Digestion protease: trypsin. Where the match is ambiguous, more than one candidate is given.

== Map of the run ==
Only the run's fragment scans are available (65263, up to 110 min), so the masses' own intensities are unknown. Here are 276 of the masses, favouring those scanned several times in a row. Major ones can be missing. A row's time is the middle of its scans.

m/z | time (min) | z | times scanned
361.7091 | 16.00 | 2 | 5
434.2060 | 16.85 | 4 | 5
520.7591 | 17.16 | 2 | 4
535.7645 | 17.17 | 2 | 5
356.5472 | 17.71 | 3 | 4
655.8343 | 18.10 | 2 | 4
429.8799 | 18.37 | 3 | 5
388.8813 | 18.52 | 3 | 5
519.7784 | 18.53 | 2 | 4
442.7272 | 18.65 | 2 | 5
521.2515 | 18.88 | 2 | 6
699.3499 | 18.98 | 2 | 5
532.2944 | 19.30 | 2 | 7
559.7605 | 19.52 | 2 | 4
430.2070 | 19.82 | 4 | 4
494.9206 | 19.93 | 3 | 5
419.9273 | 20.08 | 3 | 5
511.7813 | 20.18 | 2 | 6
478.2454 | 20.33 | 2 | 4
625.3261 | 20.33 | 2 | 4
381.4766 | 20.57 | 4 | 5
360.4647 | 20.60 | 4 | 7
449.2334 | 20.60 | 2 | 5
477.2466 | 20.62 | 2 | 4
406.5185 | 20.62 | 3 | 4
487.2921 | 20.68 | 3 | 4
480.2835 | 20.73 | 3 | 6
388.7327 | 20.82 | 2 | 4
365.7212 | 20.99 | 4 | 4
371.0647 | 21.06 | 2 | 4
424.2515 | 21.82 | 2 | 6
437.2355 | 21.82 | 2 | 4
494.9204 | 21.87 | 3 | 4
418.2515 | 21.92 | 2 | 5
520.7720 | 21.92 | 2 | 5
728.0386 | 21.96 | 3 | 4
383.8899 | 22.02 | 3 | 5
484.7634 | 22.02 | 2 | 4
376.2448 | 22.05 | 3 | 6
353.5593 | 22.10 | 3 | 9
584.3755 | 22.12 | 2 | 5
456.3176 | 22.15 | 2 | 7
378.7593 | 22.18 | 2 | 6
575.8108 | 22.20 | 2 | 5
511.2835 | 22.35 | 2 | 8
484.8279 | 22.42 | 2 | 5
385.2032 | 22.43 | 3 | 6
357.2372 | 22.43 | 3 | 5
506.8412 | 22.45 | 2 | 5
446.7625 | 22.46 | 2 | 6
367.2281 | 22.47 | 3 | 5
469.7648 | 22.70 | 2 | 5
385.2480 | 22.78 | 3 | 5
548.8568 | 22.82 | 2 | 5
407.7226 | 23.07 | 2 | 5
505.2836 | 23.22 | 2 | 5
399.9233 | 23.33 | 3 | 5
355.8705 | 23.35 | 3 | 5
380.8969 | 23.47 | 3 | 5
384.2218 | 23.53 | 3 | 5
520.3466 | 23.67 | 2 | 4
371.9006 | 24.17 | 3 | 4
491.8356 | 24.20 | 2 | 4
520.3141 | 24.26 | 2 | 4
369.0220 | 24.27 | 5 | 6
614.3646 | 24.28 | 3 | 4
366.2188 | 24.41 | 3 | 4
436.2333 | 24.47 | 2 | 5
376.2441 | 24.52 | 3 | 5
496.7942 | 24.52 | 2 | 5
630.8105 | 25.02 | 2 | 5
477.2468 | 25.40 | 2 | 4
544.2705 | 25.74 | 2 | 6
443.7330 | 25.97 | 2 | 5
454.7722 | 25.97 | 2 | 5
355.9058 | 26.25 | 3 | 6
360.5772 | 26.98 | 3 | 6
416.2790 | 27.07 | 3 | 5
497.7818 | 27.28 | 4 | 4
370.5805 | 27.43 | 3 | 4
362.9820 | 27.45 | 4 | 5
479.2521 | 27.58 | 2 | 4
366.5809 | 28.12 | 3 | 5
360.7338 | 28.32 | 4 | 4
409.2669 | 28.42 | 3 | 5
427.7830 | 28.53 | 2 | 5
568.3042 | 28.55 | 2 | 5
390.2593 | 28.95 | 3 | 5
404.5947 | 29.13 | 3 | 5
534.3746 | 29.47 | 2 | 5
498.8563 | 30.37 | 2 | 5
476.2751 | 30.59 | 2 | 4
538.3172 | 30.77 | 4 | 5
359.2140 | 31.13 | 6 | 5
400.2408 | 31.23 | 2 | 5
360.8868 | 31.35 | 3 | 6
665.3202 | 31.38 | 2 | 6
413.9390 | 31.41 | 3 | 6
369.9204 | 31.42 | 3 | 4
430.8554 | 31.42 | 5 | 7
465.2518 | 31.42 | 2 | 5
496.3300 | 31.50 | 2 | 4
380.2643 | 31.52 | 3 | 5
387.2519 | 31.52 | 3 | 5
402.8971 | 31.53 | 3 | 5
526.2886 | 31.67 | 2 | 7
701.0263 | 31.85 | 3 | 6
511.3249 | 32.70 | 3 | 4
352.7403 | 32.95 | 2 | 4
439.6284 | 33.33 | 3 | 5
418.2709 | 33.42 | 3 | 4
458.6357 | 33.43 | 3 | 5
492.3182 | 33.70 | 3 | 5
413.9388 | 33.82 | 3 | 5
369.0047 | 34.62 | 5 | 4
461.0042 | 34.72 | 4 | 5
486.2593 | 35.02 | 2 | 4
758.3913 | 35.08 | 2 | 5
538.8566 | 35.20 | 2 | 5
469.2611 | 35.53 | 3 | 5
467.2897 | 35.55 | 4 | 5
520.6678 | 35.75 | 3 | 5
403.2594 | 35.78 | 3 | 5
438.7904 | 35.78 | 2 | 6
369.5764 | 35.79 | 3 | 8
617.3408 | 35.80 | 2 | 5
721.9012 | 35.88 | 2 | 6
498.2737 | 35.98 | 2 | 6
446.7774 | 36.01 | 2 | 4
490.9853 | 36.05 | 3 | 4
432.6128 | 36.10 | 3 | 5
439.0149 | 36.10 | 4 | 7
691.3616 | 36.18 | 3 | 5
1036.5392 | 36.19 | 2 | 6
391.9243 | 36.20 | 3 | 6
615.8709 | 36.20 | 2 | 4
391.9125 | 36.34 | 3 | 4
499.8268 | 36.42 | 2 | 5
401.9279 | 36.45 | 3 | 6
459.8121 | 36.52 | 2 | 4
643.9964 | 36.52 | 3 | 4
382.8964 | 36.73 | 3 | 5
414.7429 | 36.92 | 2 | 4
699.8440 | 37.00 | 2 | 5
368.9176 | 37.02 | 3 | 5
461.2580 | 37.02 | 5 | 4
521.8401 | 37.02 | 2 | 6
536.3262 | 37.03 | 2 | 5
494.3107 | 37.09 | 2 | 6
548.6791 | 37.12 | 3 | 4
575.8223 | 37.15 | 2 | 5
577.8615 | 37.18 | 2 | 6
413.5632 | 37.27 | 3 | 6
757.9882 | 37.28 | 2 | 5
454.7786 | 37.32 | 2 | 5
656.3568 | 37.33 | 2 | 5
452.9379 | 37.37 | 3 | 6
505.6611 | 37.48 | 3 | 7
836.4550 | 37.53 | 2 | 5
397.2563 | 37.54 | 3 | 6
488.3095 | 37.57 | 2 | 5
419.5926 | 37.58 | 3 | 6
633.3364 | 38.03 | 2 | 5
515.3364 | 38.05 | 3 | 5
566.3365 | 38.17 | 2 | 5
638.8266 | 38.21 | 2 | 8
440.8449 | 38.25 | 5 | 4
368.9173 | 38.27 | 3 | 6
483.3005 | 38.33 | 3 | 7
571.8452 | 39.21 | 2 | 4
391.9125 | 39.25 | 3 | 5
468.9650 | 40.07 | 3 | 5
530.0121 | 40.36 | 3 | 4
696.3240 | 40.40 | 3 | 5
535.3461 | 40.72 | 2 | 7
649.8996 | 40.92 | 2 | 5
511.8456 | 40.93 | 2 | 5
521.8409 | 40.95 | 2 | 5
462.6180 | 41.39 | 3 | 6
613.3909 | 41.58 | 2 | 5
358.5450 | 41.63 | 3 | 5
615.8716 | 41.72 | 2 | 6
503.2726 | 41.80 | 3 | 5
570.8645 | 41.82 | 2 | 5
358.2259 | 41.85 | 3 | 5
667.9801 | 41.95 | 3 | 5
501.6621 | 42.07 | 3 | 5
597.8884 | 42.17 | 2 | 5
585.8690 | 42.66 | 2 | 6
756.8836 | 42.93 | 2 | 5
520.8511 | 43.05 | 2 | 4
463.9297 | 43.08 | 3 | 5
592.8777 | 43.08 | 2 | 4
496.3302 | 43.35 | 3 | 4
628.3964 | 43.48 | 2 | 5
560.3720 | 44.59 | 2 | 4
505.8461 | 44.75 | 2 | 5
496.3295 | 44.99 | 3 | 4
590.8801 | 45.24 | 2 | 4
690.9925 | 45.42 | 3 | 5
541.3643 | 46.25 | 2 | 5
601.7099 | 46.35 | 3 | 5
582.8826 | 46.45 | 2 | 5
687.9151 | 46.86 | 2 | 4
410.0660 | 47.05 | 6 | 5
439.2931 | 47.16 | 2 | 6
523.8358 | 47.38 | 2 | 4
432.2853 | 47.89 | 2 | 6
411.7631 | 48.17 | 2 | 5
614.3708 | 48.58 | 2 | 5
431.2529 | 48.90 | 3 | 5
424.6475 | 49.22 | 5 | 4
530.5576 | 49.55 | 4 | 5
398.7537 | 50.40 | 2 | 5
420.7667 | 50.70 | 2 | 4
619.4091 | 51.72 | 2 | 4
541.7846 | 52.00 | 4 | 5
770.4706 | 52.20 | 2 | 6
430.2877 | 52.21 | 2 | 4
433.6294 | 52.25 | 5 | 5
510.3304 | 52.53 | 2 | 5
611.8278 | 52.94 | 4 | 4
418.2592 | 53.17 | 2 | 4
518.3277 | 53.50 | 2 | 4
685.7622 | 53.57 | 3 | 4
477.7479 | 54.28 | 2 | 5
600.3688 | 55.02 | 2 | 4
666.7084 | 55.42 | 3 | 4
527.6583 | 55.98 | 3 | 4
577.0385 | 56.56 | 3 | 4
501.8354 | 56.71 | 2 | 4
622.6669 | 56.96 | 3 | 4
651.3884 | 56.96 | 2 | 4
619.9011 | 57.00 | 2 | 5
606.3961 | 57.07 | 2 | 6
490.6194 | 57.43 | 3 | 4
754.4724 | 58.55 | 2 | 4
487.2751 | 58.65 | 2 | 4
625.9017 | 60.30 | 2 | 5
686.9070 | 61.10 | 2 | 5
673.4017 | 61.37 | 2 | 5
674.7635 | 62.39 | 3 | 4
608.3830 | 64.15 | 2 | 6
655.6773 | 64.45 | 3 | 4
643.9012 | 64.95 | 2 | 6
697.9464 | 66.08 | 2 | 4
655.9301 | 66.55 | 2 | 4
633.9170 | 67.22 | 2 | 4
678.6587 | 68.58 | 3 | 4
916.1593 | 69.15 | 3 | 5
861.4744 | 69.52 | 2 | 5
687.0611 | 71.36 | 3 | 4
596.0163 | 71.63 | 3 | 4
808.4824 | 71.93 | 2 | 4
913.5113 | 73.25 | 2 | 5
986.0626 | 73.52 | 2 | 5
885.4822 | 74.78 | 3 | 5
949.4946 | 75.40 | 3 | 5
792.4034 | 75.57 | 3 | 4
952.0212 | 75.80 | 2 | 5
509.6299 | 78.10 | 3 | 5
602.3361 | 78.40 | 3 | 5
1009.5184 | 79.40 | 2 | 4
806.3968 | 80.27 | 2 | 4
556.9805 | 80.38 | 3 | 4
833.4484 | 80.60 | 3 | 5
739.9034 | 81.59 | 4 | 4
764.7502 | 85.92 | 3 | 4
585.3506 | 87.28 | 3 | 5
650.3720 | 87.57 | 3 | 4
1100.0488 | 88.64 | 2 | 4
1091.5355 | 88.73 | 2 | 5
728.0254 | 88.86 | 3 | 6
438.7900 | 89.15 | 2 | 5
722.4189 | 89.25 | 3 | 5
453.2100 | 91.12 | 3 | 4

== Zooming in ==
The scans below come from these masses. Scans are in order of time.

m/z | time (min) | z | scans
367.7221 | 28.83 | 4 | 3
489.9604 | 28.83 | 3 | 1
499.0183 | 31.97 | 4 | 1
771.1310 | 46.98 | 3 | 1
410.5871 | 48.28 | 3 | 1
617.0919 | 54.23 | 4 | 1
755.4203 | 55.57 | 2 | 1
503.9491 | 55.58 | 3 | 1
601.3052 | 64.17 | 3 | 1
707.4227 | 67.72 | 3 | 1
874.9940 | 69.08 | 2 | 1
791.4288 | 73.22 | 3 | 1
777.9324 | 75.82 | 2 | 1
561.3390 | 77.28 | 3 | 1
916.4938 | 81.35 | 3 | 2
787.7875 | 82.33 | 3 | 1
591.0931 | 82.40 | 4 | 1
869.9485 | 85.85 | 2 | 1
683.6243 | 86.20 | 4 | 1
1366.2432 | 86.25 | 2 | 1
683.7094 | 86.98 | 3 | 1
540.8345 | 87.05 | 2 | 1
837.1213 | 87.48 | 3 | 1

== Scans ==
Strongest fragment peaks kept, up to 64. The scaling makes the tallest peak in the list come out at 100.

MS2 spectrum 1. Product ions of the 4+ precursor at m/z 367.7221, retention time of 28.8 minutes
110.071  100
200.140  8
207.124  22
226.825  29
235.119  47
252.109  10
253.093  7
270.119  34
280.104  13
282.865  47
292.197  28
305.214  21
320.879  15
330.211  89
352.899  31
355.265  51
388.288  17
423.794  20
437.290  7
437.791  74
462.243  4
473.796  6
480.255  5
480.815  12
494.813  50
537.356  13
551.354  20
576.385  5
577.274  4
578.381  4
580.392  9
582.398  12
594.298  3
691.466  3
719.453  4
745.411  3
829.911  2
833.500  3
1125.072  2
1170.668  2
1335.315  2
ID: [TMTpro]-K[TMTpro]HNLPHN
Reliability: probable
Identified fragments:
110.071  100 = immonium H
200.140  8 = ?
207.124  22 = internal PH-28
226.825  29 = ?
235.119  47 = internal PH
252.109  10 = y2-18
253.093  7 = y2-17
270.119  34 = y2
280.104  13 = ?
282.865  47 = ?
292.197  28 = b2^3
305.214  21 = whole tag
320.879  15 = ?
330.211  89 = b3^3
352.899  31 = ?
355.265  51 = ?
388.288  17 = ?
423.794  20 = ?
437.290  7 = ?
437.791  74 = b2^2
462.243  4 = y4-18
473.796  6 = ?
480.255  5 = y4
480.815  12 = ?
494.813  50 = b3^2
537.356  13 = ?
551.354  20 = b4^2
576.385  5 = ?
577.274  4 = y5-17
578.381  4 = ?
580.392  9 = ?
582.398  12 = ?
594.298  3 = y5
691.466  3 = ?
719.453  4 = ?
745.411  3 = ?
829.911  2 = ?
833.500  3 = ?
1125.072  2 = ?
1170.668  2 = ?
1335.315  2 = ?

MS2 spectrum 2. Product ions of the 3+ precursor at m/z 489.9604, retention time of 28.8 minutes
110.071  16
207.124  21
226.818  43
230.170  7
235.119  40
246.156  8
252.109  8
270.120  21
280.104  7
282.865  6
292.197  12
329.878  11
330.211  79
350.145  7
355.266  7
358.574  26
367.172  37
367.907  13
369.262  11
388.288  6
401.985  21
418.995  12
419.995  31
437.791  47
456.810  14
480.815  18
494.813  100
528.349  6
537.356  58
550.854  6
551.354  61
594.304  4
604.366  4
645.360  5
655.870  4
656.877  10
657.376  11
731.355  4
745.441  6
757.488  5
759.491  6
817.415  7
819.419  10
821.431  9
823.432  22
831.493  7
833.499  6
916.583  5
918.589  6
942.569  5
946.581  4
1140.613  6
The same neutral mass as scan 1, at another charge and at about the same time. The peaks in common include that scan's b2^2, b3^2, b4^2, y2 and y5.
ID: [TMTpro]-K[TMTpro]HNLPHN
Reliability: probable
Identified fragments:
110.071  16 = immonium H
207.124  21 = ?
226.818  43 = ?
230.170  7 = ?
235.119  40 = ?
246.156  8 = ?
252.109  8 = y2-18
270.120  21 = y2
280.104  7 = ?
282.865  6 = ?
292.197  12 = ?
329.878  11 = ?
330.211  79 = ?
350.145  7 = y3-17
355.266  7 = ?
358.574  26 = ?
367.172  37 = y3
367.907  13 = ?
369.262  11 = b1^2
388.288  6 = ?
401.985  21 = ?
418.995  12 = ?
419.995  31 = ?
437.791  47 = b2^2
456.810  14 = ?
480.815  18 = ?
494.813  100 = b3^2
528.349  6 = ?
537.356  58 = ?
550.854  6 = ?
551.354  61 = b4^2
594.304  4 = y5
604.366  4 = ?
645.360  5 = ?
655.870  4 = ?
656.877  10 = ?
657.376  11 = ?
731.355  4 = y6
745.441  6 = ?
757.488  5 = ?
759.491  6 = ?
817.415  7 = ?
819.419  10 = ?
821.431  9 = ?
823.432  22 = ?
831.493  7 = ?
833.499  6 = ?
916.583  5 = ?
918.589  6 = ?
942.569  5 = ?
946.581  4 = ?
1140.613  6 = ?

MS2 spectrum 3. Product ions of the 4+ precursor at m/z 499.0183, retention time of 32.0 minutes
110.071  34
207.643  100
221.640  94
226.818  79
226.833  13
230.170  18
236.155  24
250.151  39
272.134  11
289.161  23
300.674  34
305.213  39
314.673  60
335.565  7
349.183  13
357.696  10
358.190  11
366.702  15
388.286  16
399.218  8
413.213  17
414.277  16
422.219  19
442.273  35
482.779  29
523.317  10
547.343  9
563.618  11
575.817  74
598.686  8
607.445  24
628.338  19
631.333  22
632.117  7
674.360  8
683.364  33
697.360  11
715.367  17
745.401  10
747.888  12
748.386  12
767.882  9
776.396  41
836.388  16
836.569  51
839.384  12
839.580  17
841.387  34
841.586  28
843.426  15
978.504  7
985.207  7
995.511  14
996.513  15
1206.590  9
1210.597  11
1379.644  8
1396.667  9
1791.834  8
ID: [TMTpro]-HGESQWNK[TMTpro]ENR
Reliability: confident
Identified fragments:
110.071  34 = immonium H
207.643  100 = ?
221.640  94 = b1^2
226.818  79 = ?
226.833  13 = ?
230.170  18 = ?
236.155  24 = ?
250.151  39 = b2^2
272.134  11 = y2-17
289.161  23 = y2
300.674  34 = ?
305.213  39 = whole tag
314.673  60 = b3^2
335.565  7 = ?
349.183  13 = b4-18^2
357.696  10 = ?
358.190  11 = b4^2
366.702  15 = ?
388.286  16 = ?
399.218  8 = ?
413.213  17 = b5-18^2
414.277  16 = a1
422.219  19 = b5^2
442.273  35 = b1
482.779  29 = y5^2
523.317  10 = ?
547.343  9 = ?
563.618  11 = ?
575.817  74 = y6^2
598.686  8 = ?
607.445  24 = ?
628.338  19 = b3
631.333  22 = y7-17^2
632.117  7 = ?
674.360  8 = y8-18^2
683.364  33 = y8^2
697.360  11 = b4-18
715.367  17 = b4
745.401  10 = ?
747.888  12 = y9^2
748.386  12 = y9^2 13C
767.882  9 = y10-17^2
776.396  41 = y10^2
836.388  16 = ?
836.569  51 = ?
839.384  12 = ?
839.580  17 = ?
841.387  34 = ?
841.586  28 = ?
843.426  15 = b5
978.504  7 = ?
985.207  7 = ?
995.511  14 = ?
996.513  15 = ?
1206.590  9 = ?
1210.597  11 = ?
1379.644  8 = ?
1396.667  9 = ?
1791.834  8 = ?

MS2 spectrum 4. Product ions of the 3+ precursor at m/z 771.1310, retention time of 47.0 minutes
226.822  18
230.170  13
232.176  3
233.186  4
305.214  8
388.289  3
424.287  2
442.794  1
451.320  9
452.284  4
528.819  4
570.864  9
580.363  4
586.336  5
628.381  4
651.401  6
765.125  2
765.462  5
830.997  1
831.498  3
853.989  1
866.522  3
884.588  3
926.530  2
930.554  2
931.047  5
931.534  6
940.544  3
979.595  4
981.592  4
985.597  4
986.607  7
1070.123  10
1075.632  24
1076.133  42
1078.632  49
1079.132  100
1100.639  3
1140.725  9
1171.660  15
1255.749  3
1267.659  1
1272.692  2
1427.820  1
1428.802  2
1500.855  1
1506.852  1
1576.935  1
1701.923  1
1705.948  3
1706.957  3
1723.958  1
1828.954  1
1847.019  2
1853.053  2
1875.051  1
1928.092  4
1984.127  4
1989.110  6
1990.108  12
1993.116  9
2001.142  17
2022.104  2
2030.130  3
ID: [TMTpro]-FK[TMTpro]GDDGK[TMTpro]AEK[TMTpro]
Reliability: confident
Identified fragments:
226.822  18 = ?
230.170  13 = ?
232.176  3 = ?
233.186  4 = ?
305.214  8 = whole tag
388.289  3 = ?
424.287  2 = a1
442.794  1 = b2^2
451.320  9 = y1
452.284  4 = b1
528.819  4 = b4^2
570.864  9 = y5^2
580.363  4 = y2
586.336  5 = b5^2
628.381  4 = y6^2
651.401  6 = y3
765.125  2 = parent-18^3
765.462  5 = parent-17^3
830.997  1 = b7^2
831.498  3 = ?
853.989  1 = ?
866.522  3 = b8^2
884.588  3 = b2
926.530  2 = ?
930.554  2 = y9^2
931.047  5 = b9^2
931.534  6 = ?
940.544  3 = ?
979.595  4 = ?
981.592  4 = ?
985.597  4 = ?
986.607  7 = ?
1070.123  10 = ?
1075.632  24 = ?
1076.133  42 = ?
1078.632  49 = ?
1079.132  100 = ?
1100.639  3 = ?
1140.725  9 = y5
1171.660  15 = b5
1255.749  3 = y6
1267.659  1 = ?
1272.692  2 = ?
1427.820  1 = ?
1428.802  2 = ?
1500.855  1 = ?
1506.852  1 = ?
1576.935  1 = ?
1701.923  1 = ?
1705.948  3 = ?
1706.957  3 = ?
1723.958  1 = ?
1828.954  1 = ?
1847.019  2 = ?
1853.053  2 = ?
1875.051  1 = ?
1928.092  4 = ?
1984.127  4 = ?
1989.110  6 = ?
1990.108  12 = ?
1993.116  9 = ?
2001.142  17 = ?
2022.104  2 = ?
2030.130  3 = ?

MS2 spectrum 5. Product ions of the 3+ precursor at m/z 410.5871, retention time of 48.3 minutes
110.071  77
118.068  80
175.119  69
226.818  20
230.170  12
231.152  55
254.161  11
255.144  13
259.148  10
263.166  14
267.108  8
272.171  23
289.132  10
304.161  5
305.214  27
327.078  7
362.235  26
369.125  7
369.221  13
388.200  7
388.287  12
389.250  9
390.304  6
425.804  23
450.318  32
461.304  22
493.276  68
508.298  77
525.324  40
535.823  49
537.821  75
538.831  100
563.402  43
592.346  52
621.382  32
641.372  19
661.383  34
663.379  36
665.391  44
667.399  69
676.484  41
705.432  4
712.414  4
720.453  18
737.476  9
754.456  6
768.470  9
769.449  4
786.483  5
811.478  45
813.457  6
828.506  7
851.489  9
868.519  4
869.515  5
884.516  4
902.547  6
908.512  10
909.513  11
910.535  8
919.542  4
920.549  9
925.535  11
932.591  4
ID: [TMTpro]-GMVLPRPR
Reliability: confident
Identified fragments:
110.071  77 = ?
118.068  80 = ?
175.119  69 = y1
226.818  20 = ?
230.170  12 = ?
231.152  55 = ?
254.161  11 = y2-18
255.144  13 = y2-17
259.148  10 = ?
263.166  14 = y4^2
267.108  8 = ?
272.171  23 = y2
289.132  10 = ?
304.161  5 = ?
305.214  27 = whole tag
327.078  7 = ?
362.235  26 = b1
369.125  7 = ?
369.221  13 = ?
388.200  7 = ?
388.287  12 = ?
389.250  9 = ?
390.304  6 = ?
425.804  23 = ?
450.318  32 = ?
461.304  22 = ?
493.276  68 = b2
508.298  77 = y4-17
525.324  40 = y4
535.823  49 = ?
537.821  75 = ?
538.831  100 = ?
563.402  43 = ?
592.346  52 = b3
621.382  32 = y5-17
641.372  19 = ?
661.383  34 = ?
663.379  36 = ?
665.391  44 = ?
667.399  69 = ?
676.484  41 = ?
705.432  4 = b4
712.414  4 = ?
720.453  18 = y6-17
737.476  9 = y6
754.456  6 = ?
768.470  9 = ?
769.449  4 = ?
786.483  5 = ?
811.478  45 = ?
813.457  6 = ?
828.506  7 = ?
851.489  9 = y7-17
868.519  4 = y7
869.515  5 = y7 13C
884.516  4 = ?
902.547  6 = ?
908.512  10 = ?
909.513  11 = ?
910.535  8 = ?
919.542  4 = ?
920.549  9 = ?
925.535  11 = ?
932.591  4 = ?

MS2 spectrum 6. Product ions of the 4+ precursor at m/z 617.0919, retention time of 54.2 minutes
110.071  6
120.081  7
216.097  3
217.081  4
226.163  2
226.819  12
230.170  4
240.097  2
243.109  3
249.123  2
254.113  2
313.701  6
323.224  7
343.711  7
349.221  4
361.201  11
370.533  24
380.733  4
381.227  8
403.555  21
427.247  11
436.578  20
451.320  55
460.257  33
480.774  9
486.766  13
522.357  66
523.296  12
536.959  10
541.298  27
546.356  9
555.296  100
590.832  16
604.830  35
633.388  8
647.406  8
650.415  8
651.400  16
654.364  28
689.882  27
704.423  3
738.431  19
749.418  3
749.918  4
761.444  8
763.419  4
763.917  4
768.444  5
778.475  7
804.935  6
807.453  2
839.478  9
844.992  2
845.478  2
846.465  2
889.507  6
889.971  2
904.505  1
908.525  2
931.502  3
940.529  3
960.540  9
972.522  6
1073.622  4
ID: [TMTpro]-LAHAM[Oxidation]GAHVVAFTTSEAK[TMTpro]
Reliability: confident
Identified fragments:
110.071  6 = immonium H
120.081  7 = immonium F
216.097  3 = ?
217.081  4 = internal SE
226.163  2 = y1^2
226.819  12 = ?
230.170  4 = ?
240.097  2 = ?
243.109  3 = ?
249.123  2 = internal FT
254.113  2 = ?
313.701  6 = b3^2
323.224  7 = ?
343.711  7 = ?
349.221  4 = b4^2
361.201  11 = ?
370.533  24 = b8^3
380.733  4 = ?
381.227  8 = ?
403.555  21 = b9^3
427.247  11 = ?
436.578  20 = b10^3
451.320  55 = y1
460.257  33 = b11^3
480.774  9 = ?
486.766  13 = b7^2
522.357  66 = y2
523.296  12 = ?
536.959  10 = ?
541.298  27 = y13^3
546.356  9 = ?
555.296  100 = b8^2
590.832  16 = ?
604.830  35 = b9^2
633.388  8 = y3-18
647.406  8 = ?
650.415  8 = ?
651.400  16 = y3
654.364  28 = b10^2
689.882  27 = b11^2
704.423  3 = ?
738.431  19 = y4
749.418  3 = ?
749.918  4 = ?
761.444  8 = ?
763.419  4 = b12^2
763.917  4 = b12^2 13C
768.444  5 = ?
778.475  7 = ?
804.935  6 = b13-18^2
807.453  2 = ?
839.478  9 = y5
844.992  2 = ?
845.478  2 = ?
846.465  2 = ?
889.507  6 = ?
889.971  2 = ?
904.505  1 = ?
908.525  2 = b7-64
931.502  3 = ?
940.529  3 = y6
960.540  9 = ?
972.522  6 = b7
1073.622  4 = ?

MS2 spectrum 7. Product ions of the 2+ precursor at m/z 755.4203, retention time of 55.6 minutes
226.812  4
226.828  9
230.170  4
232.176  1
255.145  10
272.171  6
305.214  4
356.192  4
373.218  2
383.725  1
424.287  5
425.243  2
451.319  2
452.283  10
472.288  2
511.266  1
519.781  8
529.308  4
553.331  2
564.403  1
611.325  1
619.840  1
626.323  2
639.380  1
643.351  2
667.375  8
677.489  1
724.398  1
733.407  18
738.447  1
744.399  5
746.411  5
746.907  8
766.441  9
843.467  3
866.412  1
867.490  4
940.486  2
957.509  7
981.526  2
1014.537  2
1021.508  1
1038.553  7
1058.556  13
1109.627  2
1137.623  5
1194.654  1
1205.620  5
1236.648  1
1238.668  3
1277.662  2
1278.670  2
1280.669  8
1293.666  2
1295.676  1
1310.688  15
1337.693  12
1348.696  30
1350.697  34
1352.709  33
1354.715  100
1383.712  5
ID: [TMTpro]-FTNVTNGVTPR
Reliability: confident
Identified fragments:
226.812  4 = ?
226.828  9 = ?
230.170  4 = ?
232.176  1 = ?
255.145  10 = y2-17
272.171  6 = y2
305.214  4 = whole tag
356.192  4 = y3-17
373.218  2 = y3
383.725  1 = ?
424.287  5 = a1
425.243  2 = ?
451.319  2 = ?
452.283  10 = b1
472.288  2 = y4
511.266  1 = ?
519.781  8 = ?
529.308  4 = y5
553.331  2 = b2
564.403  1 = ?
611.325  1 = ?
619.840  1 = ?
626.323  2 = y6-17
639.380  1 = a3
643.351  2 = y6
667.375  8 = b3
677.489  1 = ?
724.398  1 = ?
733.407  18 = ?
738.447  1 = a4
744.399  5 = y7
746.411  5 = parent-18^2
746.907  8 = parent-17^2
766.441  9 = b4
843.467  3 = y8
866.412  1 = ?
867.490  4 = b5
940.486  2 = y9-17
957.509  7 = y9
981.526  2 = b6
1014.537  2 = ?
1021.508  1 = ?
1038.553  7 = b7
1058.556  13 = y10
1109.627  2 = a8
1137.623  5 = b8
1194.654  1 = ?
1205.620  5 = ?
1236.648  1 = ?
1238.668  3 = b9
1277.662  2 = ?
1278.670  2 = ?
1280.669  8 = ?
1293.666  2 = ?
1295.676  1 = ?
1310.688  15 = ?
1337.693  12 = ?
1348.696  30 = ?
1350.697  34 = ?
1352.709  33 = ?
1354.715  100 = ?
1383.712  5 = ?

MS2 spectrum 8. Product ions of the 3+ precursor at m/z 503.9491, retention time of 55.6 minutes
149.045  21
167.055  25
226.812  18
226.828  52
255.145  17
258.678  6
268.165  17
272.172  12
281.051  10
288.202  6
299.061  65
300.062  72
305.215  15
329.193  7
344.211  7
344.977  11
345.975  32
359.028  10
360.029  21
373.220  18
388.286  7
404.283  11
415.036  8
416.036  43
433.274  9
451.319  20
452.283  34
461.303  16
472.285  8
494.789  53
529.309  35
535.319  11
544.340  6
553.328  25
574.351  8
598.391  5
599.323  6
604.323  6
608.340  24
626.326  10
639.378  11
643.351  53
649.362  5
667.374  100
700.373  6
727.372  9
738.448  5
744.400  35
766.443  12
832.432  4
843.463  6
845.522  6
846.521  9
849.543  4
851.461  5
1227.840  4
The same neutral mass as scan 7, at another charge and at about the same time. Recurring here: that scan's b4, y2, y3, y4, y5, y6, y7 and y8.
ID: [TMTpro]-FTNVTNGVTPR
Reliability: confident
Identified fragments:
149.045  21 = ?
167.055  25 = ?
226.812  18 = ?
226.828  52 = ?
255.145  17 = y2-17
258.678  6 = ?
268.165  17 = ?
272.172  12 = y2
281.051  10 = ?
288.202  6 = ?
299.061  65 = ?
300.062  72 = ?
305.215  15 = whole tag
329.193  7 = ?
344.211  7 = ?
344.977  11 = ?
345.975  32 = ?
359.028  10 = ?
360.029  21 = ?
373.220  18 = y3
388.286  7 = ?
404.283  11 = ?
415.036  8 = ?
416.036  43 = ?
433.274  9 = ?
451.319  20 = ?
452.283  34 = b1
461.303  16 = ?
472.285  8 = y4
494.789  53 = ?
529.309  35 = y5
535.319  11 = b2-18
544.340  6 = ?
553.328  25 = b2
574.351  8 = ?
598.391  5 = ?
599.323  6 = ?
604.323  6 = ?
608.340  24 = ?
626.326  10 = y6-17
639.378  11 = a3
643.351  53 = y6
649.362  5 = b3-18
667.374  100 = b3
700.373  6 = ?
727.372  9 = y7-17
738.448  5 = a4
744.400  35 = y7
766.443  12 = b4
832.432  4 = ?
843.463  6 = y8
845.522  6 = ?
846.521  9 = ?
849.543  4 = ?
851.461  5 = ?
1227.840  4 = ?

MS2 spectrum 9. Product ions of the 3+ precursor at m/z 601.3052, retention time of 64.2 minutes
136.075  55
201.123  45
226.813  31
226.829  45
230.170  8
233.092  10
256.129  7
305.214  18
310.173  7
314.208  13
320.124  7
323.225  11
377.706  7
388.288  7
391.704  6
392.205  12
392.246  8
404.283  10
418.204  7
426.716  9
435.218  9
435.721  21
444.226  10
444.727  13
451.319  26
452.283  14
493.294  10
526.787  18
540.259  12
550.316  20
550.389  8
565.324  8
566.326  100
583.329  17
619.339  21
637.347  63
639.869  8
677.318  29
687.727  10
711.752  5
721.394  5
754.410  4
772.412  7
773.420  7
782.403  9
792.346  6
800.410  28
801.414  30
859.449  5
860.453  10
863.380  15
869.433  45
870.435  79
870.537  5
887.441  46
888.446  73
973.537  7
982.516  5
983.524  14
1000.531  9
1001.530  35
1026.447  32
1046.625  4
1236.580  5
ID: [TMTpro]-FNPIYADHYAMR
Reliability: confident
Identified fragments:
136.075  55 = immonium Y
201.123  45 = ?
226.813  31 = ?
226.829  45 = ?
230.170  8 = ?
233.092  10 = ?
256.129  7 = ?
305.214  18 = whole tag
310.173  7 = ?
314.208  13 = ?
320.124  7 = ?
323.225  11 = ?
377.706  7 = ?
388.288  7 = ?
391.704  6 = ?
392.205  12 = ?
392.246  8 = ?
404.283  10 = ?
418.204  7 = ?
426.716  9 = ?
435.218  9 = ?
435.721  21 = ?
444.226  10 = ?
444.727  13 = ?
451.319  26 = ?
452.283  14 = b1
493.294  10 = ?
526.787  18 = ?
540.259  12 = y4
550.316  20 = ?
550.389  8 = ?
565.324  8 = ?
566.326  100 = b2
583.329  17 = ?
619.339  21 = ?
637.347  63 = ?
639.869  8 = ?
677.318  29 = y5
687.727  10 = ?
711.752  5 = ?
721.394  5 = ?
754.410  4 = ?
772.412  7 = ?
773.420  7 = ?
782.403  9 = ?
792.346  6 = y6
800.410  28 = ?
801.414  30 = ?
859.449  5 = ?
860.453  10 = ?
863.380  15 = y7
869.433  45 = ?
870.435  79 = ?
870.537  5 = ?
887.441  46 = ?
888.446  73 = ?
973.537  7 = ?
982.516  5 = ?
983.524  14 = ?
1000.531  9 = ?
1001.530  35 = ?
1026.447  32 = y8
1046.625  4 = ?
1236.580  5 = y10

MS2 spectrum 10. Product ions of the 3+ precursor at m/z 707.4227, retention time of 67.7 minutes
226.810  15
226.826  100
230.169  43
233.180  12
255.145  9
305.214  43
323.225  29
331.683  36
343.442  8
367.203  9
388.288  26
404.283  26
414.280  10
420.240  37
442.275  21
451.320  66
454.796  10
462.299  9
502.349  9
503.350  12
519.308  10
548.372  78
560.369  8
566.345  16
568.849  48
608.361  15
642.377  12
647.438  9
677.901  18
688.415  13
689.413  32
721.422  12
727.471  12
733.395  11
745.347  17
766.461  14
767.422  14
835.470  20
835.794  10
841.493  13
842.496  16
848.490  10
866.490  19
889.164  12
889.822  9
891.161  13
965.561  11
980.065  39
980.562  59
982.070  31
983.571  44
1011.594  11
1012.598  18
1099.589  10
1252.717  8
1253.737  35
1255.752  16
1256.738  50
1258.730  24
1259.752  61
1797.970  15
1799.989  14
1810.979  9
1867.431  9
ID: [TMTpro]-NGK[TMTpro]IDFASLDK[TMTpro]
Reliability: confident
Identified fragments:
226.810  15 = ?
226.826  100 = ?
230.169  43 = ?
233.180  12 = ?
255.145  9 = ?
305.214  43 = whole tag
323.225  29 = ?
331.683  36 = ?
343.442  8 = ?
367.203  9 = ?
388.288  26 = ?
404.283  26 = ?
414.280  10 = ?
420.240  37 = ?
442.275  21 = ?
451.320  66 = y1
454.796  10 = b3^2
462.299  9 = ?
502.349  9 = ?
503.350  12 = ?
519.308  10 = ?
548.372  78 = ?
560.369  8 = ?
566.345  16 = y2
568.849  48 = b5^2
608.361  15 = ?
642.377  12 = b6^2
647.438  9 = ?
677.901  18 = b7^2
688.415  13 = ?
689.413  32 = ?
721.422  12 = b8^2
727.471  12 = ?
733.395  11 = ?
745.347  17 = ?
766.461  14 = y4
767.422  14 = ?
835.470  20 = b10^2
835.794  10 = ?
841.493  13 = ?
842.496  16 = y10-18^2
848.490  10 = ?
866.490  19 = ?
889.164  12 = ?
889.822  9 = ?
891.161  13 = ?
965.561  11 = ?
980.065  39 = ?
980.562  59 = ?
982.070  31 = ?
983.571  44 = ?
1011.594  11 = ?
1012.598  18 = ?
1099.589  10 = y7
1252.717  8 = ?
1253.737  35 = ?
1255.752  16 = ?
1256.738  50 = ?
1258.730  24 = ?
1259.752  61 = ?
1797.970  15 = ?
1799.989  14 = ?
1810.979  9 = ?
1867.431  9 = ?

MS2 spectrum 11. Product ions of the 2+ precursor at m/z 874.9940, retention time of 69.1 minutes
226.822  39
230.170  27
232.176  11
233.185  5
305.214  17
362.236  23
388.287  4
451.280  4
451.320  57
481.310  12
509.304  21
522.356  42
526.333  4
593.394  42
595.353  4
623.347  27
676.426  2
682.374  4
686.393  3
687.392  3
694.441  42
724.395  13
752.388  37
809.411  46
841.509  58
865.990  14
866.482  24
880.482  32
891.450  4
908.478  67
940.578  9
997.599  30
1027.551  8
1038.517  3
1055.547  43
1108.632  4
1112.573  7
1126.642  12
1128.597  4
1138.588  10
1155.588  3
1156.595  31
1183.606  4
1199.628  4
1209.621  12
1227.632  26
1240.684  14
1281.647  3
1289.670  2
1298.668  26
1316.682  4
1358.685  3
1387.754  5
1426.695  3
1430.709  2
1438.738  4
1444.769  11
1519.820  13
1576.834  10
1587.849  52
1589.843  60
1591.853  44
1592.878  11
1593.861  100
ID: [TMTpro]-GFNEGVFTAAK[TMTpro]
Reliability: confident
Identified fragments:
226.822  39 = ?
230.170  27 = ?
232.176  11 = ?
233.185  5 = ?
305.214  17 = whole tag
362.236  23 = b1
388.287  4 = ?
451.280  4 = ?
451.320  57 = y1
481.310  12 = a2
509.304  21 = b2
522.356  42 = y2
526.333  4 = ?
593.394  42 = y3
595.353  4 = a3
623.347  27 = b3
676.426  2 = y4-18
682.374  4 = ?
686.393  3 = ?
687.392  3 = ?
694.441  42 = y4
724.395  13 = a4
752.388  37 = b4
809.411  46 = b5
841.509  58 = y5
865.990  14 = parent-18^2
866.482  24 = parent-17^2
880.482  32 = a6
891.450  4 = b6-17
908.478  67 = b6
940.578  9 = y6
997.599  30 = y7
1027.551  8 = a7
1038.517  3 = b7-17
1055.547  43 = b7
1108.632  4 = y8-18
1112.573  7 = ?
1126.642  12 = y8
1128.597  4 = a8
1138.588  10 = b8-18
1155.588  3 = ?
1156.595  31 = b8
1183.606  4 = ?
1199.628  4 = ?
1209.621  12 = b9-18
1227.632  26 = b9
1240.684  14 = y9
1281.647  3 = b10-17
1289.670  2 = ?
1298.668  26 = b10
1316.682  4 = ?
1358.685  3 = ?
1387.754  5 = y10
1426.695  3 = ?
1430.709  2 = ?
1438.738  4 = ?
1444.769  11 = ?
1519.820  13 = ?
1576.834  10 = ?
1587.849  52 = ?
1589.843  60 = ?
1591.853  44 = ?
1592.878  11 = ?
1593.861  100 = ?

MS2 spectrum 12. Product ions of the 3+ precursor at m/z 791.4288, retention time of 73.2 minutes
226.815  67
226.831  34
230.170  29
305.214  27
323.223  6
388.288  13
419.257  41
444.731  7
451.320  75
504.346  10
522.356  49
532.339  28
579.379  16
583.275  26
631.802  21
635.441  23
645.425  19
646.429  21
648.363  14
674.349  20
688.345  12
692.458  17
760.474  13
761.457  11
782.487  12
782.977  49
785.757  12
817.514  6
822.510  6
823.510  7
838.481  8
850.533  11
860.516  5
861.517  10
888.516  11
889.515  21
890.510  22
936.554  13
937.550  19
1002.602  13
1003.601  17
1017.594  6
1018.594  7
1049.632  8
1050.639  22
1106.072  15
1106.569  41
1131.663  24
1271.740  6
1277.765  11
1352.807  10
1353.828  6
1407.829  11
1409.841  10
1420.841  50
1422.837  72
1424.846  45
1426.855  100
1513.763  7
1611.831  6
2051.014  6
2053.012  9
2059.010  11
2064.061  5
ID: [TMTpro]-FSHTESDGPLFSQLAK[TMTpro]
Reliability: probable
Identified fragments:
226.815  67 = ?
226.831  34 = ?
230.170  29 = ?
305.214  27 = whole tag
323.223  6 = ?
388.288  13 = ?
419.257  41 = ?
444.731  7 = b5-18^2
451.320  75 = y1
504.346  10 = y2-18
522.356  49 = y2
532.339  28 = ?
579.379  16 = ?
583.275  26 = b8^2
631.802  21 = b9^2
635.441  23 = y3
645.425  19 = ?
646.429  21 = ?
648.363  14 = ?
674.349  20 = ?
688.345  12 = b10^2
692.458  17 = ?
760.474  13 = ?
761.457  11 = ?
782.487  12 = ?
782.977  49 = ?
785.757  12 = parent-17^3
817.514  6 = ?
822.510  6 = ?
823.510  7 = ?
838.481  8 = ?
850.533  11 = y5
860.516  5 = ?
861.517  10 = ?
888.516  11 = ?
889.515  21 = ?
890.510  22 = ?
936.554  13 = ?
937.550  19 = ?
1002.602  13 = ?
1003.601  17 = ?
1017.594  6 = ?
1018.594  7 = ?
1049.632  8 = ?
1050.639  22 = ?
1106.072  15 = ?
1106.569  41 = ?
1131.663  24 = ?
1271.740  6 = ?
1277.765  11 = ?
1352.807  10 = ?
1353.828  6 = ?
1407.829  11 = ?
1409.841  10 = ?
1420.841  50 = ?
1422.837  72 = ?
1424.846  45 = ?
1426.855  100 = ?
1513.763  7 = ?
1611.831  6 = ?
2051.014  6 = ?
2053.012  9 = ?
2059.010  11 = ?
2064.061  5 = ?

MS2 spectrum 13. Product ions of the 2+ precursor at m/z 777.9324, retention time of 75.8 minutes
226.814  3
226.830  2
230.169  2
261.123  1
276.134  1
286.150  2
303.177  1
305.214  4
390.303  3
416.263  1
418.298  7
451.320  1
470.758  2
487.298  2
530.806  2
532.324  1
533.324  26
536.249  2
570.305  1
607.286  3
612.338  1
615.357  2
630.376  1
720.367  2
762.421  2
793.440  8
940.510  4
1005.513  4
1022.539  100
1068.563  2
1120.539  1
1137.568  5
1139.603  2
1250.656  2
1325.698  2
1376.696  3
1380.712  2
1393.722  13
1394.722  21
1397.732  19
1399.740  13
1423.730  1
ID: [TMTpro]-LDPYFQALQR
Reliability: confident
Identified fragments:
226.814  3 = ?
226.830  2 = ?
230.169  2 = ?
261.123  1 = internal PY
276.134  1 = internal FQ
286.150  2 = y2-17
303.177  1 = y2
305.214  4 = whole tag
390.303  3 = a1
416.263  1 = y3
418.298  7 = b1
451.320  1 = ?
470.758  2 = ?
487.298  2 = y4
530.806  2 = ?
532.324  1 = ?
533.324  26 = b2
536.249  2 = internal PYFQ
570.305  1 = ?
607.286  3 = internal PYFQA
612.338  1 = ?
615.357  2 = y5
630.376  1 = b3
720.367  2 = internal PYFQAL
762.421  2 = y6
793.440  8 = b4
940.510  4 = b5
1005.513  4 = y8-17
1022.539  100 = y8
1068.563  2 = b6
1120.539  1 = y9-17
1137.568  5 = y9
1139.603  2 = b7
1250.656  2 = ?
1325.698  2 = ?
1376.696  3 = ?
1380.712  2 = ?
1393.722  13 = ?
1394.722  21 = ?
1397.732  19 = ?
1399.740  13 = ?
1423.730  1 = ?

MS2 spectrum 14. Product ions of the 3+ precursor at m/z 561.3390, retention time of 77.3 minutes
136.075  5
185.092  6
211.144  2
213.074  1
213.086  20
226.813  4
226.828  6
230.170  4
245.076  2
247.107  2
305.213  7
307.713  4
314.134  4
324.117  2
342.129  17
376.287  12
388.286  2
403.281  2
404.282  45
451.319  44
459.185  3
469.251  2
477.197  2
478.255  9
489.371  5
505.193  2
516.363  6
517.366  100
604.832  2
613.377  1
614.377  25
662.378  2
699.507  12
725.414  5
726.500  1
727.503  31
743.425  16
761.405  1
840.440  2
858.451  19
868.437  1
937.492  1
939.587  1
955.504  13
ID: [TMTpro]-VIPLPDEYK[TMTpro]
Reliability: confident
Identified fragments:
136.075  5 = immonium Y
185.092  6 = internal PD-28
211.144  2 = internal IP
213.074  1 = ?
213.086  20 = internal PD
226.813  4 = ?
226.828  6 = ?
230.170  4 = ?
245.076  2 = internal DE
247.107  2 = ?
305.213  7 = whole tag
307.713  4 = ?
314.134  4 = ?
324.117  2 = internal PDE-18
342.129  17 = internal PDE
376.287  12 = a1
388.286  2 = ?
403.281  2 = ?
404.282  45 = b1
451.319  44 = y1
459.185  3 = ?
469.251  2 = y5-18^2
477.197  2 = ?
478.255  9 = y5^2
489.371  5 = a2
505.193  2 = internal PDEY
516.363  6 = ?
517.366  100 = b2
604.832  2 = ?
613.377  1 = ?
614.377  25 = y2
662.378  2 = ?
699.507  12 = a4
725.414  5 = y3-18
726.500  1 = ?
727.503  31 = b4
743.425  16 = y3
761.405  1 = ?
840.440  2 = y4-18
858.451  19 = y4
868.437  1 = ?
937.492  1 = y5-18
939.587  1 = b6
955.504  13 = y5

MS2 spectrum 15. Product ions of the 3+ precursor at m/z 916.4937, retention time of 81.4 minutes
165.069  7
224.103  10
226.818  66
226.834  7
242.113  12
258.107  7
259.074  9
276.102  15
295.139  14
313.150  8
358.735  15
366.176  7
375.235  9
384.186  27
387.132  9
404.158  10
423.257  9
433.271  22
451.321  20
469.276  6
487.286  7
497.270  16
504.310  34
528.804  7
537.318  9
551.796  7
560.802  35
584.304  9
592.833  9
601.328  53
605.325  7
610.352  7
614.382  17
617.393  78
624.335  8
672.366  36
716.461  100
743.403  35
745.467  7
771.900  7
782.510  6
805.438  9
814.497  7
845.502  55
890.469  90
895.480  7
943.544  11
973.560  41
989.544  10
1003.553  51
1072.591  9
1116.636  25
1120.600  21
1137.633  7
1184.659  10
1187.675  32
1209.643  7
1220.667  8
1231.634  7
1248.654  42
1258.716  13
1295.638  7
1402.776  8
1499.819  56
ID: [TMTpro]-QALVEQM[Oxidation]QPGSAALIFAAPEVTR
Reliability: confident
Identified fragments:
165.069  7 = ?
224.103  10 = internal PGS-18
226.818  66 = ?
226.834  7 = ?
242.113  12 = internal PGS
258.107  7 = internal EQ
259.074  9 = ?
276.102  15 = internal QM[Oxidation]
295.139  14 = ?
313.150  8 = internal PGSA
358.735  15 = ?
366.176  7 = ?
375.235  9 = y3
384.186  27 = internal PGSAA
387.132  9 = ?
404.158  10 = internal QM[Oxidation]Q
423.257  9 = ?
433.271  22 = b1
451.321  20 = ?
469.276  6 = ?
487.286  7 = b2-17
497.270  16 = internal PGSAAL
504.310  34 = b2
528.804  7 = ?
537.318  9 = ?
551.796  7 = ?
560.802  35 = ?
584.304  9 = y5-17
592.833  9 = ?
601.328  53 = y5
605.325  7 = ?
610.352  7 = ?
614.382  17 = ?
617.393  78 = b3
624.335  8 = ?
672.366  36 = y6
716.461  100 = b4
743.403  35 = y7
745.467  7 = ?
771.900  7 = ?
782.510  6 = ?
805.438  9 = y16-18^2
814.497  7 = ?
845.502  55 = b5
890.469  90 = y8
895.480  7 = ?
943.544  11 = ?
973.560  41 = b6
989.544  10 = ?
1003.553  51 = y9
1072.591  9 = ?
1116.636  25 = y10
1120.600  21 = b7
1137.633  7 = ?
1184.659  10 = b8-64
1187.675  32 = y11
1209.643  7 = ?
1220.667  8 = a8
1231.634  7 = b8-17
1248.654  42 = b8
1258.716  13 = y12
1295.638  7 = ?
1402.776  8 = y14
1499.819  56 = y15

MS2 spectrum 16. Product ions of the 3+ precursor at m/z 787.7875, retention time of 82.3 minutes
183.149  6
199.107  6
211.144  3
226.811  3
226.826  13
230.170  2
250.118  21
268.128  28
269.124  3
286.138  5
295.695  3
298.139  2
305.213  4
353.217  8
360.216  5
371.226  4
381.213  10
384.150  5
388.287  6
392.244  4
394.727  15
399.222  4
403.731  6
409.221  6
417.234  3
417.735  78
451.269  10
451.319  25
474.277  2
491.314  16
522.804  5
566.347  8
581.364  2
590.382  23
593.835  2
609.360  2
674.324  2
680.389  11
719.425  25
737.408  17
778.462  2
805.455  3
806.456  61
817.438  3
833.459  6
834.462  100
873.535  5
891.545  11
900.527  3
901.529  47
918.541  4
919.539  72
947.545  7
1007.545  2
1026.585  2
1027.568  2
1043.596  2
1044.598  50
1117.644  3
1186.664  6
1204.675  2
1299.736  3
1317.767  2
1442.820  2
ID: [TMTpro]-SVVESIPTSLPLPGNDK[TMTpro]
Reliability: confident
Identified fragments:
183.149  6 = internal IP-28
199.107  6 = internal PT
211.144  3 = internal IP
226.811  3 = ?
226.826  13 = ?
230.170  2 = ?
250.118  21 = ?
268.128  28 = internal PTS-18
269.124  3 = internal PGN
286.138  5 = internal PTS
295.695  3 = ?
298.139  2 = ?
305.213  4 = whole tag
353.217  8 = ?
360.216  5 = ?
371.226  4 = ?
381.213  10 = ?
384.150  5 = internal PGND
388.287  6 = ?
392.244  4 = b1
394.727  15 = ?
399.222  4 = internal SIPT
403.731  6 = ?
409.221  6 = y5-17^2
417.234  3 = ?
417.735  78 = y5^2
451.269  10 = ?
451.319  25 = y1
474.277  2 = y6^2
491.314  16 = b2
522.804  5 = y7^2
566.347  8 = y2
581.364  2 = ?
590.382  23 = b3
593.835  2 = ?
609.360  2 = internal PTSLPL
674.324  2 = ?
680.389  11 = y3
719.425  25 = b4
737.408  17 = y4
778.462  2 = a5
805.455  3 = ?
806.456  61 = b5
817.438  3 = y5-17
833.459  6 = ?
834.462  100 = y5
873.535  5 = ?
891.545  11 = a6
900.527  3 = ?
901.529  47 = b6-18
918.541  4 = ?
919.539  72 = b6
947.545  7 = y6
1007.545  2 = ?
1026.585  2 = y7-18
1027.568  2 = y7-17
1043.596  2 = ?
1044.598  50 = y7
1117.644  3 = b8
1186.664  6 = b9-18
1204.675  2 = b9
1299.736  3 = b10-18
1317.767  2 = b10
1442.820  2 = y11

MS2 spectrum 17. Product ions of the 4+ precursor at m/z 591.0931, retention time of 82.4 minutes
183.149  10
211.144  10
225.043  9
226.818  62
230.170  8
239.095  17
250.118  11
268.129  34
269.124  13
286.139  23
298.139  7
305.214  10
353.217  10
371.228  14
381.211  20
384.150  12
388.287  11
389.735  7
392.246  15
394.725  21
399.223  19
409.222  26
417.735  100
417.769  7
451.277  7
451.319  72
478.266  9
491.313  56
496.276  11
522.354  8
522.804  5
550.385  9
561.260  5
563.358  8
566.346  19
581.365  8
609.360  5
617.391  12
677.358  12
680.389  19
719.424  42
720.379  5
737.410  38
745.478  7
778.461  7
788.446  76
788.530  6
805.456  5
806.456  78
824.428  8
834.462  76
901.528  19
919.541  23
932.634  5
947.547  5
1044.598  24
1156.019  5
The same neutral mass as scan 16, at another charge and at about the same time. The peaks in common include scan 16's y2, y3, y4, y5, y5^2, y6, y7 and y7^2.
ID: [TMTpro]-SVVESIPTSLPLPGNDK[TMTpro]
Reliability: confident
Identified fragments:
183.149  10 = internal IP-28
211.144  10 = internal IP
225.043  9 = ?
226.818  62 = ?
230.170  8 = ?
239.095  17 = ?
250.118  11 = ?
268.129  34 = internal PTS-18
269.124  13 = internal PGN
286.139  23 = internal PTS
298.139  7 = ?
305.214  10 = whole tag
353.217  10 = ?
371.228  14 = ?
381.211  20 = ?
384.150  12 = internal PGND
388.287  11 = ?
389.735  7 = ?
392.246  15 = b1
394.725  21 = ?
399.223  19 = internal SIPT
409.222  26 = y5-17^2
417.735  100 = y5^2
417.769  7 = ?
451.277  7 = ?
451.319  72 = y1
478.266  9 = ?
491.313  56 = b2
496.276  11 = internal PTSLP
522.354  8 = ?
522.804  5 = y7^2
550.385  9 = ?
561.260  5 = ?
563.358  8 = ?
566.346  19 = y2
581.365  8 = ?
609.360  5 = internal PTSLPL
617.391  12 = ?
677.358  12 = ?
680.389  19 = y3
719.424  42 = b4
720.379  5 = y4-17
737.410  38 = y4
745.478  7 = ?
778.461  7 = a5
788.446  76 = b5-18
788.530  6 = ?
805.456  5 = ?
806.456  78 = b5
824.428  8 = ?
834.462  76 = y5
901.528  19 = b6-18
919.541  23 = b6
932.634  5 = ?
947.547  5 = y6
1044.598  24 = y7
1156.019  5 = ?

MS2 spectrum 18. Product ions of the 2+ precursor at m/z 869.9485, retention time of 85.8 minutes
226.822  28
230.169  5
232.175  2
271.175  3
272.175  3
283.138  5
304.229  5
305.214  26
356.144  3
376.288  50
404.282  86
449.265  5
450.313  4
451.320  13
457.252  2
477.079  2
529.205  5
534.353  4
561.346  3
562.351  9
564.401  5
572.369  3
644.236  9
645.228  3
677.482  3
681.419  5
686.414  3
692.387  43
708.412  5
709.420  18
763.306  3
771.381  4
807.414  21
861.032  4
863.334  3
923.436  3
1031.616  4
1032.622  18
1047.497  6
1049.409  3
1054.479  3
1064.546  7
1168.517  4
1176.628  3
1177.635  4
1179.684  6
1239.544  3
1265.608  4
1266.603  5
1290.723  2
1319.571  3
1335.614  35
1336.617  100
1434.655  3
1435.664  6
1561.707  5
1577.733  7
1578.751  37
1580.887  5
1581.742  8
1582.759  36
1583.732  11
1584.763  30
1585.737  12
ID: [TMTpro]-VPANMDDFAWLR
Reliability: confident
Identified fragments:
226.822  28 = ?
230.169  5 = ?
232.175  2 = ?
271.175  3 = y2-17
272.175  3 = ?
283.138  5 = internal PAN
304.229  5 = ?
305.214  26 = whole tag
356.144  3 = ?
376.288  50 = a1
404.282  86 = b1
449.265  5 = ?
450.313  4 = ?
451.320  13 = ?
457.252  2 = y3-17
477.079  2 = ?
529.205  5 = internal PANMD
534.353  4 = ?
561.346  3 = ?
562.351  9 = ?
564.401  5 = ?
572.369  3 = b3
644.236  9 = internal PANMDD
645.228  3 = ?
677.482  3 = ?
681.419  5 = ?
686.414  3 = b4
692.387  43 = y5
708.412  5 = ?
709.420  18 = ?
763.306  3 = ?
771.381  4 = ?
807.414  21 = y6
861.032  4 = ?
863.334  3 = ?
923.436  3 = ?
1031.616  4 = ?
1032.622  18 = ?
1047.497  6 = ?
1049.409  3 = ?
1054.479  3 = ?
1064.546  7 = ?
1168.517  4 = ?
1176.628  3 = ?
1177.635  4 = ?
1179.684  6 = ?
1239.544  3 = ?
1265.608  4 = b9
1266.603  5 = b9 13C
1290.723  2 = ?
1319.571  3 = ?
1335.614  35 = y11
1336.617  100 = ?
1434.655  3 = b10-17
1435.664  6 = ?
1561.707  5 = ?
1577.733  7 = ?
1578.751  37 = ?
1580.887  5 = ?
1581.742  8 = ?
1582.759  36 = ?
1583.732  11 = ?
1584.763  30 = ?
1585.737  12 = ?

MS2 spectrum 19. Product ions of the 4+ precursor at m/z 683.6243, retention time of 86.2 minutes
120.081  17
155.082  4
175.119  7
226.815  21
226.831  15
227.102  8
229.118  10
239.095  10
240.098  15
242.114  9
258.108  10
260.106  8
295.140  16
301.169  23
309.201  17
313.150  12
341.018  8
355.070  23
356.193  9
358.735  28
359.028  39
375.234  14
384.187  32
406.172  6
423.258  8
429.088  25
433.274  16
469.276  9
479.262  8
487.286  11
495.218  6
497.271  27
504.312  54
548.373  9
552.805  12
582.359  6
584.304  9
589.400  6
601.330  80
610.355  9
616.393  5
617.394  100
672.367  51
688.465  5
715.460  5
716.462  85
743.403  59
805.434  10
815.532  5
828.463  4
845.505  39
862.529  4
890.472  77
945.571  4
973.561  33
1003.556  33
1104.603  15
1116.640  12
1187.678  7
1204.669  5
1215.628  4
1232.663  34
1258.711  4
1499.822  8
Compared with scan 15, the neutral mass is about 15.99 Da lighter. The peaks in common include that scan's y6, y7, y8, y9, y10, y11, y12 and y15. Moved by the same mass: that scan's b7 to 1104.603, b8 to 1232.663.
ID: [TMTpro]-QALVEQMQPGSAALIFAAPEVTR
Reliability: confident
Identified fragments:
120.081  17 = immonium F
155.082  4 = internal PG
175.119  7 = y1
226.815  21 = ?
226.831  15 = ?
227.102  8 = internal PE
229.118  10 = internal VE
239.095  10 = ?
240.098  15 = internal EQ-18
242.114  9 = internal PGS
258.108  10 = internal EQ
260.106  8 = internal QM
295.140  16 = ?
301.169  23 = y5^2
309.201  17 = ?
313.150  12 = internal PGSA
341.018  8 = ?
355.070  23 = ?
356.193  9 = ?
358.735  28 = ?
359.028  39 = ?
375.234  14 = y3
384.187  32 = internal PGSAA
406.172  6 = ?
423.258  8 = ?
429.088  25 = ?
433.274  16 = b1
469.276  9 = ?
479.262  8 = ?
487.286  11 = b2-17
495.218  6 = ?
497.271  27 = internal PGSAAL
504.312  54 = b2
548.373  9 = ?
552.805  12 = ?
582.359  6 = ?
584.304  9 = y5-17
589.400  6 = a3
601.330  80 = y5
610.355  9 = ?
616.393  5 = ?
617.394  100 = b3
672.367  51 = y6
688.465  5 = a4
715.460  5 = ?
716.462  85 = b4
743.403  59 = y7
805.434  10 = y16-18^2
815.532  5 = ?
828.463  4 = ?
845.505  39 = b5
862.529  4 = ?
890.472  77 = y8
945.571  4 = a6
973.561  33 = b6
1003.556  33 = y9
1104.603  15 = b7
1116.640  12 = y10
1187.678  7 = y11
1204.669  5 = a8
1215.628  4 = b8-17
1232.663  34 = b8
1258.711  4 = y12
1499.822  8 = y15

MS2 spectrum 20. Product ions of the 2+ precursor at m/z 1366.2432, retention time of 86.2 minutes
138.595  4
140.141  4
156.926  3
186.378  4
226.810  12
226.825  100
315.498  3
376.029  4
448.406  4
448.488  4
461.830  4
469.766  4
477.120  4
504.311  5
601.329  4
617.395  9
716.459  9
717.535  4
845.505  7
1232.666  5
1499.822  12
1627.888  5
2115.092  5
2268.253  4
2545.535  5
Same neutral mass as scan 19, in a different charge state and at about the same time. Shared peaks include scan 19's b2, b3, b4, b5, b8, y5 and y15.
ID: [TMTpro]-QALVEQMQPGSAALIFAAPEVTR
Reliability: probable
Identified fragments:
138.595  4 = ?
140.141  4 = ?
156.926  3 = ?
186.378  4 = ?
226.810  12 = ?
226.825  100 = ?
315.498  3 = ?
376.029  4 = ?
448.406  4 = ?
448.488  4 = ?
461.830  4 = ?
469.766  4 = ?
477.120  4 = ?
504.311  5 = b2
601.329  4 = y5
617.395  9 = b3
716.459  9 = b4
717.535  4 = ?
845.505  7 = b5
1232.666  5 = b8
1499.822  12 = y15
1627.888  5 = y16
2115.092  5 = y20
2268.253  4 = ?
2545.535  5 = ?

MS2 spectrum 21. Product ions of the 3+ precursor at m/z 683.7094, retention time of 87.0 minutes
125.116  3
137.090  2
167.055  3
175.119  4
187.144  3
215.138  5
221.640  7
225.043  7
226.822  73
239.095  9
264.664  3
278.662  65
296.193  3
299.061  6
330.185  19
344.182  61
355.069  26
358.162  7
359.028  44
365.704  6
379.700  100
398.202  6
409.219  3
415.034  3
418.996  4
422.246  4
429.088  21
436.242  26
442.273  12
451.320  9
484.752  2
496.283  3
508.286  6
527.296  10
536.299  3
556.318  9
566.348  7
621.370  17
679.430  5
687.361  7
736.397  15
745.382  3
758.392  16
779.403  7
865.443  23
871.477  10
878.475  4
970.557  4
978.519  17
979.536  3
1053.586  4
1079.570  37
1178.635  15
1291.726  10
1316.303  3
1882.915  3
ID: [TMTpro]-HNMALVTIEDLVAYR
Reliability: confident
Identified fragments:
125.116  3 = ?
137.090  2 = ?
167.055  3 = ?
175.119  4 = y1
187.144  3 = internal TI-28
215.138  5 = internal TI
221.640  7 = b1^2
225.043  7 = ?
226.822  73 = ?
239.095  9 = ?
264.664  3 = ?
278.662  65 = b2^2
296.193  3 = ?
299.061  6 = ?
330.185  19 = ?
344.182  61 = b3^2
355.069  26 = ?
358.162  7 = internal IED
359.028  44 = ?
365.704  6 = ?
379.700  100 = b4^2
398.202  6 = ?
409.219  3 = y3
415.034  3 = ?
418.996  4 = ?
422.246  4 = ?
429.088  21 = ?
436.242  26 = b5^2
442.273  12 = b1
451.320  9 = ?
484.752  2 = ?
496.283  3 = ?
508.286  6 = y4
527.296  10 = b7-18^2
536.299  3 = b7^2
556.318  9 = b2
566.348  7 = ?
621.370  17 = y5
679.430  5 = ?
687.361  7 = b3
736.397  15 = y6
745.382  3 = ?
758.392  16 = b4
779.403  7 = ?
865.443  23 = y7
871.477  10 = b5
878.475  4 = ?
970.557  4 = ?
978.519  17 = y8
979.536  3 = ?
1053.586  4 = b7-18
1079.570  37 = y9
1178.635  15 = y10
1291.726  10 = y11
1316.303  3 = ?
1882.915  3 = ?

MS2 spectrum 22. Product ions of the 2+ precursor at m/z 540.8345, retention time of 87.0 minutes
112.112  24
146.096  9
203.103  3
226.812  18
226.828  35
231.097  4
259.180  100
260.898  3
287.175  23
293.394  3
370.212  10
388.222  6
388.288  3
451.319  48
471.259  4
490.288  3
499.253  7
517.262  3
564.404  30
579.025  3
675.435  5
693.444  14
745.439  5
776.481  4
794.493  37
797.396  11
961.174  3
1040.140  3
ID: none found

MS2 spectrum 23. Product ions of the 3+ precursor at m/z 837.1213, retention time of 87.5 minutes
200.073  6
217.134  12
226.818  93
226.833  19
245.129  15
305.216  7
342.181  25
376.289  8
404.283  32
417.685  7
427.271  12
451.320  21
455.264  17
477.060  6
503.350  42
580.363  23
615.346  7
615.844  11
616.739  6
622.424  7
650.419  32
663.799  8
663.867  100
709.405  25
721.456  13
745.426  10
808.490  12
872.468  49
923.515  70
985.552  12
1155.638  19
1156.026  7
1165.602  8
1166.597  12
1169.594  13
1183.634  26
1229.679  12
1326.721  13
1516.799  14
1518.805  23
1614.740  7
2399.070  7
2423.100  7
ID: [TMTpro]-VVFASDPYPPFIYEEK[TMTpro]
Reliability: confident
Identified fragments:
200.073  6 = ?
217.134  12 = internal PF-28
226.818  93 = ?
226.833  19 = ?
245.129  15 = internal PF
305.216  7 = whole tag
342.181  25 = internal PPF
376.289  8 = a1
404.283  32 = b1
417.685  7 = ?
427.271  12 = ?
451.320  21 = y1
455.264  17 = internal PPFI
477.060  6 = ?
503.350  42 = b2
580.363  23 = y2
615.346  7 = y7^2
615.844  11 = ?
616.739  6 = ?
622.424  7 = a3
650.419  32 = b3
663.799  8 = ?
663.867  100 = y8^2
709.405  25 = y3
721.456  13 = b4
745.426  10 = ?
808.490  12 = b5
872.468  49 = y4
923.515  70 = b6
985.552  12 = y5
1155.638  19 = a8
1156.026  7 = ?
1165.602  8 = ?
1166.597  12 = ?
1169.594  13 = ?
1183.634  26 = b8
1229.679  12 = y7
1326.721  13 = y8
1516.799  14 = ?
1518.805  23 = ?
1614.740  7 = ?
2399.070  7 = ?
2423.100  7 = ?

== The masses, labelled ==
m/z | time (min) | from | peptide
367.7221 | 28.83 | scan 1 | [TMTpro]-K[TMTpro]HNLPHN
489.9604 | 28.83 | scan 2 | [TMTpro]-K[TMTpro]HNLPHN
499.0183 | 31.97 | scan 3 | [TMTpro]-HGESQWNK[TMTpro]ENR
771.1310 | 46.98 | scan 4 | [TMTpro]-FK[TMTpro]GDDGK[TMTpro]AEK[TMTpro]
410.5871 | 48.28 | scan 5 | [TMTpro]-GMVLPRPR
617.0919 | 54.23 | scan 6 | [TMTpro]-LAHAM[Oxidation]GAHVVAFTTSEAK[TMTpro]
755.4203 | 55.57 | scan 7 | [TMTpro]-FTNVTNGVTPR
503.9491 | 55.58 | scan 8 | [TMTpro]-FTNVTNGVTPR
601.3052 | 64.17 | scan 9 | [TMTpro]-FNPIYADHYAMR
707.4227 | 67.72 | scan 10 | [TMTpro]-NGK[TMTpro]IDFASLDK[TMTpro]
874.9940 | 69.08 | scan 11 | [TMTpro]-GFNEGVFTAAK[TMTpro]
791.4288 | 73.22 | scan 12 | [TMTpro]-FSHTESDGPLFSQLAK[TMTpro]
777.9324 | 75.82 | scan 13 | [TMTpro]-LDPYFQALQR
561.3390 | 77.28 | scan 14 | [TMTpro]-VIPLPDEYK[TMTpro]
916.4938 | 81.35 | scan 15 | [TMTpro]-QALVEQM[Oxidation]QPGSAALIFAAPEVTR
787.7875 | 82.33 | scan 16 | [TMTpro]-SVVESIPTSLPLPGNDK[TMTpro]
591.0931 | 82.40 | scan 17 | [TMTpro]-SVVESIPTSLPLPGNDK[TMTpro]
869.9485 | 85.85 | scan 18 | [TMTpro]-VPANMDDFAWLR
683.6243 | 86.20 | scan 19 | [TMTpro]-QALVEQMQPGSAALIFAAPEVTR
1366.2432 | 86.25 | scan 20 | [TMTpro]-QALVEQMQPGSAALIFAAPEVTR
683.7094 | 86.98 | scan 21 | [TMTpro]-HNMALVTIEDLVAYR
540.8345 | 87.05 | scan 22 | unknown
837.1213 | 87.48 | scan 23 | [TMTpro]-VVFASDPYPPFIYEEK[TMTpro]